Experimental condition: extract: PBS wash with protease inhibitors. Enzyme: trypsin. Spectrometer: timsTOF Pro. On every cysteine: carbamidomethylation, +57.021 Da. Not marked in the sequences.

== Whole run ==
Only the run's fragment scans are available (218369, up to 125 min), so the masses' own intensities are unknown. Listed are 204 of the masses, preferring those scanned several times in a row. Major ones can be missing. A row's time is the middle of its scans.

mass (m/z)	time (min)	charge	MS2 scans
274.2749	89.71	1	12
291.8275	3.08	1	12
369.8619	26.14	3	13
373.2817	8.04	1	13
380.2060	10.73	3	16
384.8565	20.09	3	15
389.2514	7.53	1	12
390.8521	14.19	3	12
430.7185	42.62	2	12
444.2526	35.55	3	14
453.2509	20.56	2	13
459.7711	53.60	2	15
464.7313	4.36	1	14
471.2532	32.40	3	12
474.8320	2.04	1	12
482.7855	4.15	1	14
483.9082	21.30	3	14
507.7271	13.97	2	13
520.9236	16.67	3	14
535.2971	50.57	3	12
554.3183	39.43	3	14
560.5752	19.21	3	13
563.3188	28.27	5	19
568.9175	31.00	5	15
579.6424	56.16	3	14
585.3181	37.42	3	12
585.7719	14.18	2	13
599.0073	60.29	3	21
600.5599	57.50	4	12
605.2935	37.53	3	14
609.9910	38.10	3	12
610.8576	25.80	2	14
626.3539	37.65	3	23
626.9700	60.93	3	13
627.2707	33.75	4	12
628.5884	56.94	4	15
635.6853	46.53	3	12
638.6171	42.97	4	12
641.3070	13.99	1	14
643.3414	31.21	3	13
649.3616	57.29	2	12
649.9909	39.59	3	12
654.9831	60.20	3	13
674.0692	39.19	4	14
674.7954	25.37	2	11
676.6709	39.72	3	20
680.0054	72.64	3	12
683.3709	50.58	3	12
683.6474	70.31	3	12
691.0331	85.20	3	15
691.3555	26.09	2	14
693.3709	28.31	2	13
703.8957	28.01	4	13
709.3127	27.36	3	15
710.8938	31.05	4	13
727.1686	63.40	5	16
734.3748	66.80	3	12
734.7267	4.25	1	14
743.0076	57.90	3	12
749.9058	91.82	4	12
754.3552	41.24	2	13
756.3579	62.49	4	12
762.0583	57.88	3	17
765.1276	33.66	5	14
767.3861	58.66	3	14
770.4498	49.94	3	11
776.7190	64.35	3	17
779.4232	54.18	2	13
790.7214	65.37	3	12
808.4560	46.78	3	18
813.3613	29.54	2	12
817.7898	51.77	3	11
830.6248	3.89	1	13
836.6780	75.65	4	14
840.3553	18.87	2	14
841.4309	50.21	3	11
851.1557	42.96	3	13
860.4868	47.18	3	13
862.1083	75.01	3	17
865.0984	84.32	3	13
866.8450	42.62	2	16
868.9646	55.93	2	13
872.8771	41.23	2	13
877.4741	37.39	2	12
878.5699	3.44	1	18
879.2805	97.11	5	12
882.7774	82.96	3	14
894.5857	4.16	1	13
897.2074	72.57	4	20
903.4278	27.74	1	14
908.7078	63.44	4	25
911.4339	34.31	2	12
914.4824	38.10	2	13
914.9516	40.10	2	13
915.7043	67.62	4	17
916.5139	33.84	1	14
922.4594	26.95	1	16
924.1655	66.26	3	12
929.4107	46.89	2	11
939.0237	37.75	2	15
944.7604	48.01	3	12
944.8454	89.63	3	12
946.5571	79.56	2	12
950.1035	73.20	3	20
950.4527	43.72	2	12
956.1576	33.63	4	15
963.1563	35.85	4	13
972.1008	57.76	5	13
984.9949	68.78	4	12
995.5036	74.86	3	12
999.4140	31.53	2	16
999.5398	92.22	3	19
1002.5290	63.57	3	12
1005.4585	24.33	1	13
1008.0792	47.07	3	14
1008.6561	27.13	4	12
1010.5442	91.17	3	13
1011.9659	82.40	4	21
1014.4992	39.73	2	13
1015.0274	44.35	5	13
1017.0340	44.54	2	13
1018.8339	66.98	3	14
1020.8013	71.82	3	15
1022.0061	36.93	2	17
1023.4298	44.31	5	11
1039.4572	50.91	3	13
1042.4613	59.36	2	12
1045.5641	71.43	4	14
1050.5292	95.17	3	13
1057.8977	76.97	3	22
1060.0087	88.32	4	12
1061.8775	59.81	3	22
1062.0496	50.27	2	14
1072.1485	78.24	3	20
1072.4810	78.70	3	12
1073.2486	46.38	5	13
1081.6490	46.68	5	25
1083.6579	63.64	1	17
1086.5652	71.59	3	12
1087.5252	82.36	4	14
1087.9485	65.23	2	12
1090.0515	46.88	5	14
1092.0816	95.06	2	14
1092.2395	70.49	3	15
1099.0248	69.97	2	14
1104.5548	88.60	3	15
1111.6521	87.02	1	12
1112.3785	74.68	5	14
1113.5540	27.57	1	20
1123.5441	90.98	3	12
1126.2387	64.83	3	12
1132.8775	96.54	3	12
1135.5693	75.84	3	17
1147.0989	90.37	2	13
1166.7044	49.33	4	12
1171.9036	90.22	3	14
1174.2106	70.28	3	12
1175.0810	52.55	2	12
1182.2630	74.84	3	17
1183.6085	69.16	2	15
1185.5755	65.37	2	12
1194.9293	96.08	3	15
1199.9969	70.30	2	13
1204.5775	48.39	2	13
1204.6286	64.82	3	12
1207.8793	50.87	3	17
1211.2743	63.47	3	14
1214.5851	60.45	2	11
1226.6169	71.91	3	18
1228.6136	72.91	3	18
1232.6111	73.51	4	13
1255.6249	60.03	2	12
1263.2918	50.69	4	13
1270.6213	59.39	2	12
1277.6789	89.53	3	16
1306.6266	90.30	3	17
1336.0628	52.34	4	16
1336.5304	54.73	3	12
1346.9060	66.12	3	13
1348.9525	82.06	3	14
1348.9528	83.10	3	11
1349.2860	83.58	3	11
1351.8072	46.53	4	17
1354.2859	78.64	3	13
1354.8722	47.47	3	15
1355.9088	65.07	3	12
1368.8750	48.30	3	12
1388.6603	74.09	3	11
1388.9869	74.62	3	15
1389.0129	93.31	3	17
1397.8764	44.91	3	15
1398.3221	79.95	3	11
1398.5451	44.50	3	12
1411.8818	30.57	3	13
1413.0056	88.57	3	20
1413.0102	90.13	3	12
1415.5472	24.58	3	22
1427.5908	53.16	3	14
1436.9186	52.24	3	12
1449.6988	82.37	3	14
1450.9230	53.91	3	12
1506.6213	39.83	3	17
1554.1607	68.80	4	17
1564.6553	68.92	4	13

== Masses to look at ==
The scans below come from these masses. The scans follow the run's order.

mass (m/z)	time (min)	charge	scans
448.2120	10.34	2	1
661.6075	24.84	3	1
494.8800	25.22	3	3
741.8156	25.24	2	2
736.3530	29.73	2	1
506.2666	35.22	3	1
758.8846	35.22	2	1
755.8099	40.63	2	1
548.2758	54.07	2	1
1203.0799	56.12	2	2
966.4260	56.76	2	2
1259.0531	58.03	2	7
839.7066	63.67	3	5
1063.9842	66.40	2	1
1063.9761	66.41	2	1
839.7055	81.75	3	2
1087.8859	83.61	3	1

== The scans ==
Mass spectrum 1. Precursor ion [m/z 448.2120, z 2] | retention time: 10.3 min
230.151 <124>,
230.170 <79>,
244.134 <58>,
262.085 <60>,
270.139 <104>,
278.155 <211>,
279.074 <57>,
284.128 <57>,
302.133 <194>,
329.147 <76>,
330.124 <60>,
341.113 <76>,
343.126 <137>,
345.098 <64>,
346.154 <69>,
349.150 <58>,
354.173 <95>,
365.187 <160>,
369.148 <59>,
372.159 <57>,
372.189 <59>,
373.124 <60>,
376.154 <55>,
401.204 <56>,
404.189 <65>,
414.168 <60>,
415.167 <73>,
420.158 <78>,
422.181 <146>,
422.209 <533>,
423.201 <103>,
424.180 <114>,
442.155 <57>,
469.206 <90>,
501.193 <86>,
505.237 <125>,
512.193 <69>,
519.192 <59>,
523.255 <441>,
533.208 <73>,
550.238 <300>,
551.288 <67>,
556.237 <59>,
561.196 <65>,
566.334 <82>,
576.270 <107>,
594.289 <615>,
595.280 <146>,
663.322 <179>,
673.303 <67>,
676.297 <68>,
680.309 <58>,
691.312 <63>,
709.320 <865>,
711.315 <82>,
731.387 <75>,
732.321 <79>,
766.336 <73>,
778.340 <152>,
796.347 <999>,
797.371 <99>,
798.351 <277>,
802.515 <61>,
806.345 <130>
Best candidate: VSDATGSMK
Estimated probability: 0.99
Peak annotations: 278.155 (y2), 365.187 (y3), 422.209 (y4), 523.255 (y5), 594.289 (y6), 709.320 (y7), 796.347 (y8), 302.133 (b3), 404.189 (y4-H2O), 505.237 (y5-H2O), 576.270 (y6-H2O), 691.312 (y7-H2O), 346.154 (y7-H2O++), 778.340 (y8-H2O), 284.128 (b3-H2O)

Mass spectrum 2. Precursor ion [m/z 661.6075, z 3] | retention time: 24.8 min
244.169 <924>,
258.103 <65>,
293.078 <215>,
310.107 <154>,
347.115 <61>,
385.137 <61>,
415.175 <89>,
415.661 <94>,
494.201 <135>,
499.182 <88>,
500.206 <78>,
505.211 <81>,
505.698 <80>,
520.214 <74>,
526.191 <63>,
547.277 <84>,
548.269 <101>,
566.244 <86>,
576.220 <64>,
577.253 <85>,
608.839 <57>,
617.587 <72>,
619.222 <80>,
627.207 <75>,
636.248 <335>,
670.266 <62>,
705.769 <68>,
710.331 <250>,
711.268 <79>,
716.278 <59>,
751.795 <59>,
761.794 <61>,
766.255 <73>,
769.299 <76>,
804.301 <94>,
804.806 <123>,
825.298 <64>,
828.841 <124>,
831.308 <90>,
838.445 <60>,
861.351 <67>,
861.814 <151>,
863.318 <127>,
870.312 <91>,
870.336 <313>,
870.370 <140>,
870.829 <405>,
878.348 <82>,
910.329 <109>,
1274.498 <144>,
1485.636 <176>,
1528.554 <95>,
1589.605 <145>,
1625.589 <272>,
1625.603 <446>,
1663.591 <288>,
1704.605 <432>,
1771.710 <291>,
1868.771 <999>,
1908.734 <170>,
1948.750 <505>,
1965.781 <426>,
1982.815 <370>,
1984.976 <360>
Best candidate: NPDGDHHGPWCYTSDPK
Estimated probability: 0.99
Peak annotations: 244.169 (y2), 547.277 (y5), 710.331 (y6), 870.370 (y7), 577.253 (y9++), 828.841 (y14++), 1771.710 (y15), 1868.771 (y16), 499.182 (b5), 636.248 (b6), 415.661 (b8++), 769.299 (b13++), 870.336 (b15++), 520.214 (y8-NH3++), 310.107 (b3-NH3), 619.222 (b6-NH3), 910.329 (b9-NH3), 804.301 (b14-NH3++), 861.814 (b15-NH3++), 1982.815 (precursor), 385.137 (int(PDGD)), 804.806 (b14-NH3++ isotope)

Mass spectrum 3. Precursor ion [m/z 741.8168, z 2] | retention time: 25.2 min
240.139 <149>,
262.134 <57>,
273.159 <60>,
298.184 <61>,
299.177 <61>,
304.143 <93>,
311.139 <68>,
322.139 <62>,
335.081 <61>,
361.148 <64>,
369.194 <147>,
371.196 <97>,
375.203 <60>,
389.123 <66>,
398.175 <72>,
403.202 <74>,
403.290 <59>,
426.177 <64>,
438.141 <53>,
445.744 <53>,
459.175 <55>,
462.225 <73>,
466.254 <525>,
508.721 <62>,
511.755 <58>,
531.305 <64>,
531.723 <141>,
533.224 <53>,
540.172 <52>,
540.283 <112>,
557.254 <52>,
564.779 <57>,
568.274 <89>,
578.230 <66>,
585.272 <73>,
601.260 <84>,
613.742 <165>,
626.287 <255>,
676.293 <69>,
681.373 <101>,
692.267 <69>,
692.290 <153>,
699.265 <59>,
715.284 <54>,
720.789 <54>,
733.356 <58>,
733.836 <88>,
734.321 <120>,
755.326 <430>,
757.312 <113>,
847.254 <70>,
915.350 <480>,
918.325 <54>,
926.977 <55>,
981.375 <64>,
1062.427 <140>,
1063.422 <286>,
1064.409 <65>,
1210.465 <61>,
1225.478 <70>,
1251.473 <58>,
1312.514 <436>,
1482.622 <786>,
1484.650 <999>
Best candidate: VASFYCECPHGR
Estimated probability: 0.85
Alternatives: VASYFCECPHGR (prob. 0.15)
The order of two neighbouring residues is in doubt.
Peak annotations (best match): 369.194 (y3), 466.254 (y4), 626.287 (y5), 755.326 (y6), 915.350 (y7), 1225.478 (y9), 1312.514 (y10), 692.290 (y11++), 568.274 (b5), 1251.473 (b10), 240.139 (b3-H2O), 540.283 (a5), 1482.622 (precursor)

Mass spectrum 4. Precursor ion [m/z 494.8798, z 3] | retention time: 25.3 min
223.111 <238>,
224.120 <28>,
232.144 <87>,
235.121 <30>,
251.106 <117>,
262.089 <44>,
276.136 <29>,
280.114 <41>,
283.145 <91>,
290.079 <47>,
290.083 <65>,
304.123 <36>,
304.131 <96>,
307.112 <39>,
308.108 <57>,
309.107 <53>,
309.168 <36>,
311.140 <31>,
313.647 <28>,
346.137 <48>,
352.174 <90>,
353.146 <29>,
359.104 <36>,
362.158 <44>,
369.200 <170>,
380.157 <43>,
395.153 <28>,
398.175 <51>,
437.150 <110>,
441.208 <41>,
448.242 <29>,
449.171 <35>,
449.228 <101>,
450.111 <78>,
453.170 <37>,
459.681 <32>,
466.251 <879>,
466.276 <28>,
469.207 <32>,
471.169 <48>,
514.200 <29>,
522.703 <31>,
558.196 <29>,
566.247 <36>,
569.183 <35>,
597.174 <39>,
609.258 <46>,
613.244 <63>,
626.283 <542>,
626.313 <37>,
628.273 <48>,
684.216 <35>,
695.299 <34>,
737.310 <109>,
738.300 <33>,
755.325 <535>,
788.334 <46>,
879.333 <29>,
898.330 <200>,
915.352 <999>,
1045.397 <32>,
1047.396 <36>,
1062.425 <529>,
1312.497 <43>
Same neutral mass as scan 3, in a different charge state and at about the same time. The peaks in common include scan 3's y3, y4, y5, y6, y7 and y10.
Best candidate: VASFYCECPHGR
Estimated probability: 0.90
Alternatives: VASYFCECPHGR (prob. 0.10)
The order of two neighbouring residues is in doubt.
Peak annotations (best match): 232.144 (y2), 369.200 (y3), 466.251 (y4), 626.283 (y5), 313.647 (y5++), 755.325 (y6), 915.352 (y7), 613.244 (y9++), 1312.497 (y10), 352.174 (y3-NH3), 448.242 (y4-H2O), 449.228 (y4-NH3), 609.258 (y5-NH3), 737.310 (y6-H2O), 738.300 (y6-NH3), 898.330 (y7-NH3), 449.171 (y7-H2O++), 283.145 (int(FY-CO)), 290.079 (int(CE)), 311.140 (int(FY)), 450.111 (int(CEC)), 469.207 (int(ASFY)), 471.169 (int(FYC))

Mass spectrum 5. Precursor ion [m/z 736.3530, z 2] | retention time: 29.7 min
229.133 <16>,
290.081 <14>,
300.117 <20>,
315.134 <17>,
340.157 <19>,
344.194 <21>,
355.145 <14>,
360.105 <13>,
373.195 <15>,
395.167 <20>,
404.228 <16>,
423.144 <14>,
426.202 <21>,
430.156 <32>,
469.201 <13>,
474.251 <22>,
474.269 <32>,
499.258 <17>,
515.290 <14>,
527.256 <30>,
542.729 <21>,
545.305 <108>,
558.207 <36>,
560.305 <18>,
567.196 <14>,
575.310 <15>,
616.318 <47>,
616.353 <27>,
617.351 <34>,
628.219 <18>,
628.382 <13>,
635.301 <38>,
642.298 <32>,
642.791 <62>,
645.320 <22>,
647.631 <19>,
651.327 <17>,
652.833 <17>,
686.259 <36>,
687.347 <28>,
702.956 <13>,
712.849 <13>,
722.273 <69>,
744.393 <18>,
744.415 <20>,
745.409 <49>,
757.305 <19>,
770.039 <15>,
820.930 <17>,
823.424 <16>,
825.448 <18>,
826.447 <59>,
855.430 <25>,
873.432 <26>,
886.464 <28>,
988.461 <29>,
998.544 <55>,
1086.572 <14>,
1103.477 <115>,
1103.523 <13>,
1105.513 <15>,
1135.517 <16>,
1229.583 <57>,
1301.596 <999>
Best candidate: GIPTDDEQAAGLER
Estimated probability: 0.99
Peak annotations: 474.269 (y4), 545.305 (y5), 616.353 (y6), 744.393 (y7), 873.432 (y8), 988.461 (y9), 1103.477 (y10), 1301.596 (y12), 855.430 (y8-H2O), 642.298 (y12-H2O++), 642.791 (y12-NH3++), 360.105 (int(DDE)), 686.259 (int(PTDDEQ))

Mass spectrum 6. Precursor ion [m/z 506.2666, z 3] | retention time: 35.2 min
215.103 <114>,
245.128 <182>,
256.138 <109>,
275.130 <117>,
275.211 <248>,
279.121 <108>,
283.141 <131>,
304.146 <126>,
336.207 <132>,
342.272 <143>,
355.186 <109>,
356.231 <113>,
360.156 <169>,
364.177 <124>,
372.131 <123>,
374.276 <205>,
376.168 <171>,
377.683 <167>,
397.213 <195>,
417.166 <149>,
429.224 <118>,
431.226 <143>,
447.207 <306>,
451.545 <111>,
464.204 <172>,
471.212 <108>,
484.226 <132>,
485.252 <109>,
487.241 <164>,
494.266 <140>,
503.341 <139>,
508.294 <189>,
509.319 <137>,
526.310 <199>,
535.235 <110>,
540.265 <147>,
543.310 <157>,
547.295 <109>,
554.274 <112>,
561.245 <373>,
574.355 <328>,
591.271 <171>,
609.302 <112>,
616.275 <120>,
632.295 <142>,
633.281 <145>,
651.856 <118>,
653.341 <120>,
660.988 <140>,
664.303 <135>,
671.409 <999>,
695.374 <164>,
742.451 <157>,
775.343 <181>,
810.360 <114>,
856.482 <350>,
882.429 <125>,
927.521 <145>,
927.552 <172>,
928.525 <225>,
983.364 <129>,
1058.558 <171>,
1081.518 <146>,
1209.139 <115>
Best candidate: VDPFMANAPAEVKK
Estimated probability: 0.99
Peak annotations: 275.211 (y2), 374.276 (y3), 574.355 (y5), 671.409 (y6), 336.207 (y6++), 742.451 (y7), 856.482 (y8), 927.521 (y9), 1058.558 (y10), 651.856 (y12++), 215.103 (b2), 775.343 (b7), 283.141 (int(NAP)), 360.156 (int(DPF)), 376.168 (int(PFM)), 447.207 (int(PFMA)), 561.245 (int(PFMAN))

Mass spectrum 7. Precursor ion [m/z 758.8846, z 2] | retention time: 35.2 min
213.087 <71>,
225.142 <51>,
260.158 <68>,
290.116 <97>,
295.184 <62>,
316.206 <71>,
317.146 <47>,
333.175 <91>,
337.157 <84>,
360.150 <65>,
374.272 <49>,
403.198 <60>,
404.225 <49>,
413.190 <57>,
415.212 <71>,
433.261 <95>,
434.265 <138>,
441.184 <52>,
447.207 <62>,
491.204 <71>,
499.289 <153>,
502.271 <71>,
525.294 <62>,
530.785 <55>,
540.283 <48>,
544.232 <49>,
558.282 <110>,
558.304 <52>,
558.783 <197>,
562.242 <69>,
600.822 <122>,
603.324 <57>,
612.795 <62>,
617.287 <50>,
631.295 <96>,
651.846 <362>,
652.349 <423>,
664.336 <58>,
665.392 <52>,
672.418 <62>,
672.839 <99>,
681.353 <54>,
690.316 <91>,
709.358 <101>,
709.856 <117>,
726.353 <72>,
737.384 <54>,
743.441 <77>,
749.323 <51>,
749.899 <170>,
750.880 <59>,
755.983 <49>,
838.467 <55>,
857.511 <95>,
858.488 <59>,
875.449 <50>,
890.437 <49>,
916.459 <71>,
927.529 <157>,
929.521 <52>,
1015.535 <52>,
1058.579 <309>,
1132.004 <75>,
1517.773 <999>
The same neutral mass as scan 6, at another charge and at about the same time. The peaks in common include that scan's y3, y9, y10 and y12++.
Best candidate: VDPFMANAPAEVKK
Estimated probability: 0.90
Peak annotations: 374.272 (y3), 927.529 (y9), 1058.579 (y10), 603.324 (y11++), 651.846 (y12++), 709.358 (y13++), 838.467 (y8-H2O), 749.899 (precursor-H2O++), 652.349 (y12++ isotope), 709.856 (y13++ isotope)

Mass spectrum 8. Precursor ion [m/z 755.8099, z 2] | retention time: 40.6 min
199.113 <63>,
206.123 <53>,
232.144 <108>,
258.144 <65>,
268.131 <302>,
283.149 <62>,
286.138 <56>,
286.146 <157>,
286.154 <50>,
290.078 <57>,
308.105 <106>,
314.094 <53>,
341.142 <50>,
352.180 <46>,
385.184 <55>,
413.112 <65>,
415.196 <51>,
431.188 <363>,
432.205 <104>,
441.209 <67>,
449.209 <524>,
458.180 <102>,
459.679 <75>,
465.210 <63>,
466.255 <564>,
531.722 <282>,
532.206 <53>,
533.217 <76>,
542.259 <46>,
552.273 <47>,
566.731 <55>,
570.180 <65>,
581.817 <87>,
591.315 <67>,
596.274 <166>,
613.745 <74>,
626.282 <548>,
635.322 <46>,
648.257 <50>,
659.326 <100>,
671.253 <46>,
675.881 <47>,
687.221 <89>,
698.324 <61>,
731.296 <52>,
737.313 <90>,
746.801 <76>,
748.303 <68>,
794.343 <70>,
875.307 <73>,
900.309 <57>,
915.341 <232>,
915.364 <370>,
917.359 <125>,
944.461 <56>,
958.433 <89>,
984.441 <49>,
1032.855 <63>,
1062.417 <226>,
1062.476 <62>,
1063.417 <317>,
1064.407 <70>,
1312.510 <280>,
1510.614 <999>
Against scan 3, this peptide measures about 27.99 Da heavier. Shared peaks include that scan's y4, y5, y7 and y10. Moved by the same mass: scan 3's b5 to 596.274.
Best candidate: (+27.99)-VASFYCECPHGR
Estimated probability: 0.70
Alternatives: (+27.99)-VASYFCECPHGR (prob. 0.20)
The order of two neighbouring residues is in doubt.
Peak annotations (best match): 232.144 (y2), 466.255 (y4), 626.282 (y5), 915.364 (y7), 458.180 (y7++), 1312.510 (y10), 286.138 (b3), 596.274 (b5), 352.180 (y3-NH3), 737.313 (y6-H2O), 648.257 (y10-NH3++), 268.131 (b3-H2O), 415.196 (b4-H2O), 258.144 (a3), 746.801 (precursor-H2O++), 1510.614 (precursor)

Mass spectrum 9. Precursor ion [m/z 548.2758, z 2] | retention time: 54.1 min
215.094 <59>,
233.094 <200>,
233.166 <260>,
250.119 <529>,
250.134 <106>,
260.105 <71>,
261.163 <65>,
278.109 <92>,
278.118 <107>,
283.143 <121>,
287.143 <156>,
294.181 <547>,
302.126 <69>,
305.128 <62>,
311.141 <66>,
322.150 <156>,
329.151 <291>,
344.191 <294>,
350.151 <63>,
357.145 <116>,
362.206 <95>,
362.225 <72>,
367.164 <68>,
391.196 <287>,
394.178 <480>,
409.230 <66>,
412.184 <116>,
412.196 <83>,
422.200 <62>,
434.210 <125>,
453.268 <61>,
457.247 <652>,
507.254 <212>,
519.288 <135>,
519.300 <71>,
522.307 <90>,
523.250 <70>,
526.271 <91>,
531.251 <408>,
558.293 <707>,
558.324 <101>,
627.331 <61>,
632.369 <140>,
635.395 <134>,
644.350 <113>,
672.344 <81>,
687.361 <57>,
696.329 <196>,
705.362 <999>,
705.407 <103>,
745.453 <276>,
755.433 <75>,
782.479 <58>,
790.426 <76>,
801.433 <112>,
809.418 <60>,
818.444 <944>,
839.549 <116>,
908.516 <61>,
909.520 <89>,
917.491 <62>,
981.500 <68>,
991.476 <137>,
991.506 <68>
Best candidate: NYLFTYFK
Estimated probability: 0.99
Peak annotations: 294.181 (y2), 457.247 (y3), 558.293 (y4), 705.362 (y5), 818.444 (y6), 981.500 (y7), 278.109 (b2), 391.196 (b3), 687.361 (y5-H2O), 260.105 (b2-H2O), 250.119 (a2), 283.143 (int(YF-CO)), 311.141 (int(YF)), 362.206 (int(LFT)), 394.178 (int(FTY-H2O)), 412.184 (int(FTY))

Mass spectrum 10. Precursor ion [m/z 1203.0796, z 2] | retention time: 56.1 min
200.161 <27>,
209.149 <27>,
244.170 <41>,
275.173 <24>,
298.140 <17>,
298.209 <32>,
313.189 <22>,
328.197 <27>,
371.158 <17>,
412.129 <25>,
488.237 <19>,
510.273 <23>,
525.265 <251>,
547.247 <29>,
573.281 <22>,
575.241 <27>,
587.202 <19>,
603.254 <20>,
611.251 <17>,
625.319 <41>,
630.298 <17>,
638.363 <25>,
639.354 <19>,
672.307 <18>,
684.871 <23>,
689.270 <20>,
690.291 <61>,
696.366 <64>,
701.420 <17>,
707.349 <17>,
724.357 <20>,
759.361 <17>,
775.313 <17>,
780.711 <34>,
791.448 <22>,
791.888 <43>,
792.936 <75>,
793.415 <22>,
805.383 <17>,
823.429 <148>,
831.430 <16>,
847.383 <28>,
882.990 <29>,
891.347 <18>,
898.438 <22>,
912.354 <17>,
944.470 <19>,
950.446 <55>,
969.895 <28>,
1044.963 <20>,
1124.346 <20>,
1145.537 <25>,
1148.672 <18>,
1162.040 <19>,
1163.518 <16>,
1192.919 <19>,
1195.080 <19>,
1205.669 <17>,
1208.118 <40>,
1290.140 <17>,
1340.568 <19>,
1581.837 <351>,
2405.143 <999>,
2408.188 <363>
Best candidate: not identified

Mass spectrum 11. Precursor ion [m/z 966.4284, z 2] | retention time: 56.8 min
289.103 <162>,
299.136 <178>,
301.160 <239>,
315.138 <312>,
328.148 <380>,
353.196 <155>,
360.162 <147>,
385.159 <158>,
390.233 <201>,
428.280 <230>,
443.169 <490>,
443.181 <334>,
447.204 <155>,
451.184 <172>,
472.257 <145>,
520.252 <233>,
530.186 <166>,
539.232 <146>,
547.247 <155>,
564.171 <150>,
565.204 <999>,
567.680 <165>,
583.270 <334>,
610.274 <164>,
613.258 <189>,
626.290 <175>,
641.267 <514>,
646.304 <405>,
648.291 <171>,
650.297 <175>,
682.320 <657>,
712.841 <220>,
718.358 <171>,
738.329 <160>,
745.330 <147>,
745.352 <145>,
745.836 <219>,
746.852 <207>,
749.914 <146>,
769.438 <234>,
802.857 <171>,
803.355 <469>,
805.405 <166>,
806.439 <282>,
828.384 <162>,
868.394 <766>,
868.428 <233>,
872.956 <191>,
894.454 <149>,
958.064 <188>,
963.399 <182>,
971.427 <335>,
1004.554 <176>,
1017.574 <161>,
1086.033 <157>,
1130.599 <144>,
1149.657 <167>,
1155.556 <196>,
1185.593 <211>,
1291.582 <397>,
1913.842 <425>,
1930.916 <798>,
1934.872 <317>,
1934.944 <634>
Best candidate: (+27.99)-EGIDPTPYYWYTDQR
Estimated probability: 0.40
Peak annotations: 682.320 (y5), 868.394 (y6), 1291.582 (y9), 745.352 (y11++), 802.857 (y12++), 328.148 (b3), 443.181 (b4), 641.267 (b6), 738.329 (b7)

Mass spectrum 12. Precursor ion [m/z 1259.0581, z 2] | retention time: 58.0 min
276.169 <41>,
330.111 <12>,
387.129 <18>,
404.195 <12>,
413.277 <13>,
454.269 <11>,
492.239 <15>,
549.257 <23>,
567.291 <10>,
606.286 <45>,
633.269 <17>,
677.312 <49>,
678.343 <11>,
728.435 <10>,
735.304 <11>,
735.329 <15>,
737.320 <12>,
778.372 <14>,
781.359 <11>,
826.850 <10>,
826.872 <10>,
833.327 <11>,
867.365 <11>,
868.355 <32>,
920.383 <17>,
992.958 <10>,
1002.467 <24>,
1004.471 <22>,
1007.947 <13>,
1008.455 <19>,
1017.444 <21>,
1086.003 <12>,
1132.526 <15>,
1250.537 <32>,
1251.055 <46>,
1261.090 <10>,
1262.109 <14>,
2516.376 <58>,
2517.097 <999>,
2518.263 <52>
Best candidate: DSMGVFIDAGLMFESHTAGGTESR isolated at M+2
Estimated probability: 0.90
Peak annotations: 492.239 (y4), 549.257 (y5), 606.286 (y6), 677.312 (y7), 778.372 (y8), 1002.467 (y10), 781.359 (y15-H2O++), 1004.471 (y19-H2O++)

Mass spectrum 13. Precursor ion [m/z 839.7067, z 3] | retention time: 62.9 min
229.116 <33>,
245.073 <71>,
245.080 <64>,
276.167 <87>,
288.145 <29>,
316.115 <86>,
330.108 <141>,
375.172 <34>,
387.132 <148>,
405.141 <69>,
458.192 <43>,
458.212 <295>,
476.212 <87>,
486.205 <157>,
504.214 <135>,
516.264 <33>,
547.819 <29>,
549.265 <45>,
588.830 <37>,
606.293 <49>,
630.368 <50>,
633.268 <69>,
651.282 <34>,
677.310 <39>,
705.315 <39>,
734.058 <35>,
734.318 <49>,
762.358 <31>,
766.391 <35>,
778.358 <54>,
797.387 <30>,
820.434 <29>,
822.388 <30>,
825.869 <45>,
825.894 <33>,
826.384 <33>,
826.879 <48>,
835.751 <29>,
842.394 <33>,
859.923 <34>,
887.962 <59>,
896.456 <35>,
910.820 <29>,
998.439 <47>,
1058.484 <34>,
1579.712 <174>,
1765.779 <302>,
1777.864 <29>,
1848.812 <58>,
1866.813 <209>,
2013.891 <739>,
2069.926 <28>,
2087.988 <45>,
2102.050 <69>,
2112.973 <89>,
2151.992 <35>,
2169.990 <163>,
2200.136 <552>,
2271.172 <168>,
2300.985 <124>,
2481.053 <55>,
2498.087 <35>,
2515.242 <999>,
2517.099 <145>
Best candidate: DSMGVFIDAGLMFESHTAGGTESR isolated at M+2
Estimated probability: 0.85
Peak annotations: 549.265 (y5), 606.293 (y6), 677.310 (y7), 778.358 (y8), 458.212 (y9++), 705.315 (y13++), 1579.712 (y15), 825.869 (y16++), 1765.779 (y17)

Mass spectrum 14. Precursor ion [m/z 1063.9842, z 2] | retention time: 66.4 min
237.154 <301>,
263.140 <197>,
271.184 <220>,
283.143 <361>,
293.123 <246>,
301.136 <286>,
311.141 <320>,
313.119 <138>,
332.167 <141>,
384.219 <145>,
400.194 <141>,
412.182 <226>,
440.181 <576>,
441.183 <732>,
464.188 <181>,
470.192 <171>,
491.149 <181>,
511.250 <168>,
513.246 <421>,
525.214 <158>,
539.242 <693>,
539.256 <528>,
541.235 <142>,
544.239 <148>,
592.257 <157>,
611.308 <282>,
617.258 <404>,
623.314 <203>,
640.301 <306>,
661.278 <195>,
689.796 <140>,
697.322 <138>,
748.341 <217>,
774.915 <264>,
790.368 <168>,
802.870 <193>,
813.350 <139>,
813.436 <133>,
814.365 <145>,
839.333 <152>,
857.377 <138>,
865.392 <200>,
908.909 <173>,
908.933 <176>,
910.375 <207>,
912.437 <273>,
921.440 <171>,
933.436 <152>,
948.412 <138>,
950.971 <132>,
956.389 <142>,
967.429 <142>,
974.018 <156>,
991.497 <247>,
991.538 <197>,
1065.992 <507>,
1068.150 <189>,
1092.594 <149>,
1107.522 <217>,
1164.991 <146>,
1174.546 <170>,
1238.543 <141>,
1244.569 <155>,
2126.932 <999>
Best candidate: YFEVTDEAPYVHYLSMY
Estimated probability: 0.99
Peak annotations: 313.119 (y2), 513.246 (y4), 813.350 (y6), 912.437 (y7), 908.909 (y15++), 311.141 (b2), 440.181 (b3), 539.256 (b4), 640.301 (b5), 293.123 (b2-H2O), 283.143 (a2), 412.182 (a3), 332.167 (int(LSM))

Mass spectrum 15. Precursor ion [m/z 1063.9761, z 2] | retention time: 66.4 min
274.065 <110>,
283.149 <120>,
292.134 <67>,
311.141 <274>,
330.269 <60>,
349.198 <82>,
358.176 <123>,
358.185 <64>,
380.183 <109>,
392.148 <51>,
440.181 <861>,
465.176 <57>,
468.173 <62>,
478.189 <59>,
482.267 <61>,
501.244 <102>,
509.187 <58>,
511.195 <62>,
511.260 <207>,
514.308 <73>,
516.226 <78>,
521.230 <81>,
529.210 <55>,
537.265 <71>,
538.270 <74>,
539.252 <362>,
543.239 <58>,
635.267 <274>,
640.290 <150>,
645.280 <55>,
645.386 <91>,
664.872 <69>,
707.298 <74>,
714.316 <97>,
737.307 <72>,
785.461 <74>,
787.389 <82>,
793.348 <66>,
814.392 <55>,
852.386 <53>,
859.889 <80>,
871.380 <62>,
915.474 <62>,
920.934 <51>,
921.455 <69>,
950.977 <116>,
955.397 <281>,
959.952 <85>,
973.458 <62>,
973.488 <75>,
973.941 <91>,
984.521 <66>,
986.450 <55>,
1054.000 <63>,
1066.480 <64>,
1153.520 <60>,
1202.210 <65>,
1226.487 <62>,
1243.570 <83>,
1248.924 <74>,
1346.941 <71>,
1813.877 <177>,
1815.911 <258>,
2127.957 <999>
The same precursor as scan 14 and at about the same time. The peaks in common include that scan's b2, b3, b4 and b5.
Best candidate: YFEVTDEAPYVHYLSMY
Estimated probability: 0.70
Peak annotations: 1243.570 (y10), 311.141 (b2), 440.181 (b3), 539.252 (b4), 640.290 (b5), 955.397 (b8), 521.230 (b4-H2O), 737.307 (b6-H2O), 283.149 (a2), 501.244 (int(HYLS))

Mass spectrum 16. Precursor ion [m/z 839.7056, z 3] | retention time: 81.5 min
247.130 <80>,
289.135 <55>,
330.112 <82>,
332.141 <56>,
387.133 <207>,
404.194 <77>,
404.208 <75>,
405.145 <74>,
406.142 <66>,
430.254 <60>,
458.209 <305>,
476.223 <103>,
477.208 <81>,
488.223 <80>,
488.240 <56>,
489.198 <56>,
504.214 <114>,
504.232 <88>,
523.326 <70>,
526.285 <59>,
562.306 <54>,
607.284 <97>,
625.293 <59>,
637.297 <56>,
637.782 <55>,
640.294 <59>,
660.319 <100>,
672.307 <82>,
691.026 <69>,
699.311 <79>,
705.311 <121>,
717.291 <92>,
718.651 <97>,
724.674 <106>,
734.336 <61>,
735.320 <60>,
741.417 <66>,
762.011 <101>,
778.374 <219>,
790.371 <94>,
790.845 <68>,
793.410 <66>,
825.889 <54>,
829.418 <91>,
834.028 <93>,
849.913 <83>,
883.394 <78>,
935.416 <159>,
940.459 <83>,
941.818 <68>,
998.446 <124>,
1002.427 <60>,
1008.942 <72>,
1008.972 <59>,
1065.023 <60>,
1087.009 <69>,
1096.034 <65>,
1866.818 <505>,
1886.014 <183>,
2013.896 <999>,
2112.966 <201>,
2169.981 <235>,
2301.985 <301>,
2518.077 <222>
Best candidate: DSMGVFIDAGLMFESHTAGGTESR isolated at M+2
Estimated probability: 0.85
Peak annotations: 778.374 (y8), 458.209 (y9++), 705.311 (y13++), 790.371 (y15++), 825.889 (y16++), 883.394 (y17++)

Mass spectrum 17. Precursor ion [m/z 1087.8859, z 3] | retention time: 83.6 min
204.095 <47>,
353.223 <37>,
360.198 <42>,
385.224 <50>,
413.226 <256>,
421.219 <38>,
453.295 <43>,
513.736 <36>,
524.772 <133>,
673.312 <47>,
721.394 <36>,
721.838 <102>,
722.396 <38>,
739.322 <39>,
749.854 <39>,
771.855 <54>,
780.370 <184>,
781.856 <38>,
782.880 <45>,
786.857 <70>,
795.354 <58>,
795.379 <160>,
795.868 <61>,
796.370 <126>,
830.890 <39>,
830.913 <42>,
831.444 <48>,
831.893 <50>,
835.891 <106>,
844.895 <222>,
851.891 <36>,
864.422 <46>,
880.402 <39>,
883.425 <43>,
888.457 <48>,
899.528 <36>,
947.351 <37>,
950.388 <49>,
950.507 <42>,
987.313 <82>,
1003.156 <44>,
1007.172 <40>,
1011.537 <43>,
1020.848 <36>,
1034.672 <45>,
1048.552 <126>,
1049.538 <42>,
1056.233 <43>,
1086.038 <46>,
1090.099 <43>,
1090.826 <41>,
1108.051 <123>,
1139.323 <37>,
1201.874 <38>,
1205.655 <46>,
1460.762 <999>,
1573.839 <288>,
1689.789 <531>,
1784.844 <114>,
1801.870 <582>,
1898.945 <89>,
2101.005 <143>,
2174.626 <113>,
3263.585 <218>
Best candidate: VNLIGEHTDYNEGFVLPMALPMVTVMVGSK
Estimated probability: 0.90
Peak annotations: 721.394 (y7), 1048.552 (y10), 524.772 (y10++), 1460.762 (y14), 1573.839 (y15), 721.838 (b13++), 795.354 (b14++), 844.895 (b15++), 1801.870 (b16), 1898.945 (b17), 2101.005 (b19), 786.857 (b14-NH3++), 835.891 (b15-H2O++), 1784.844 (b16-NH3)

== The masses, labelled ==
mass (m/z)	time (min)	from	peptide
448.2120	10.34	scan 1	VSDATGSMK
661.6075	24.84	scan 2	NPDGDHHGPWCYTSDPK
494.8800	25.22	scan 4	VASFYCECPHGR
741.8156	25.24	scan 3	VASFYCECPHGR
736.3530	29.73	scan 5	GIPTDDEQAAGLER
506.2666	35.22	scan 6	VDPFMANAPAEVKK
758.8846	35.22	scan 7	VDPFMANAPAEVKK
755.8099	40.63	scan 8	(+27.99)-VASFYCECPHGR (uncertain)
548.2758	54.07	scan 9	NYLFTYFK
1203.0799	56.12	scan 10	unknown
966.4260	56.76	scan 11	(+27.99)-EGIDPTPYYWYTDQR (only a guess)
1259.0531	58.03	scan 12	DSMGVFIDAGLMFESHTAGGTESR isolated at M+2
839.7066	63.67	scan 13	DSMGVFIDAGLMFESHTAGGTESR isolated at M+2
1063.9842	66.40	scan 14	YFEVTDEAPYVHYLSMY
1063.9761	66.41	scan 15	YFEVTDEAPYVHYLSMY (uncertain)
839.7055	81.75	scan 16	DSMGVFIDAGLMFESHTAGGTESR isolated at M+2
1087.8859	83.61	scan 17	VNLIGEHTDYNEGFVLPMALPMVTVMVGSK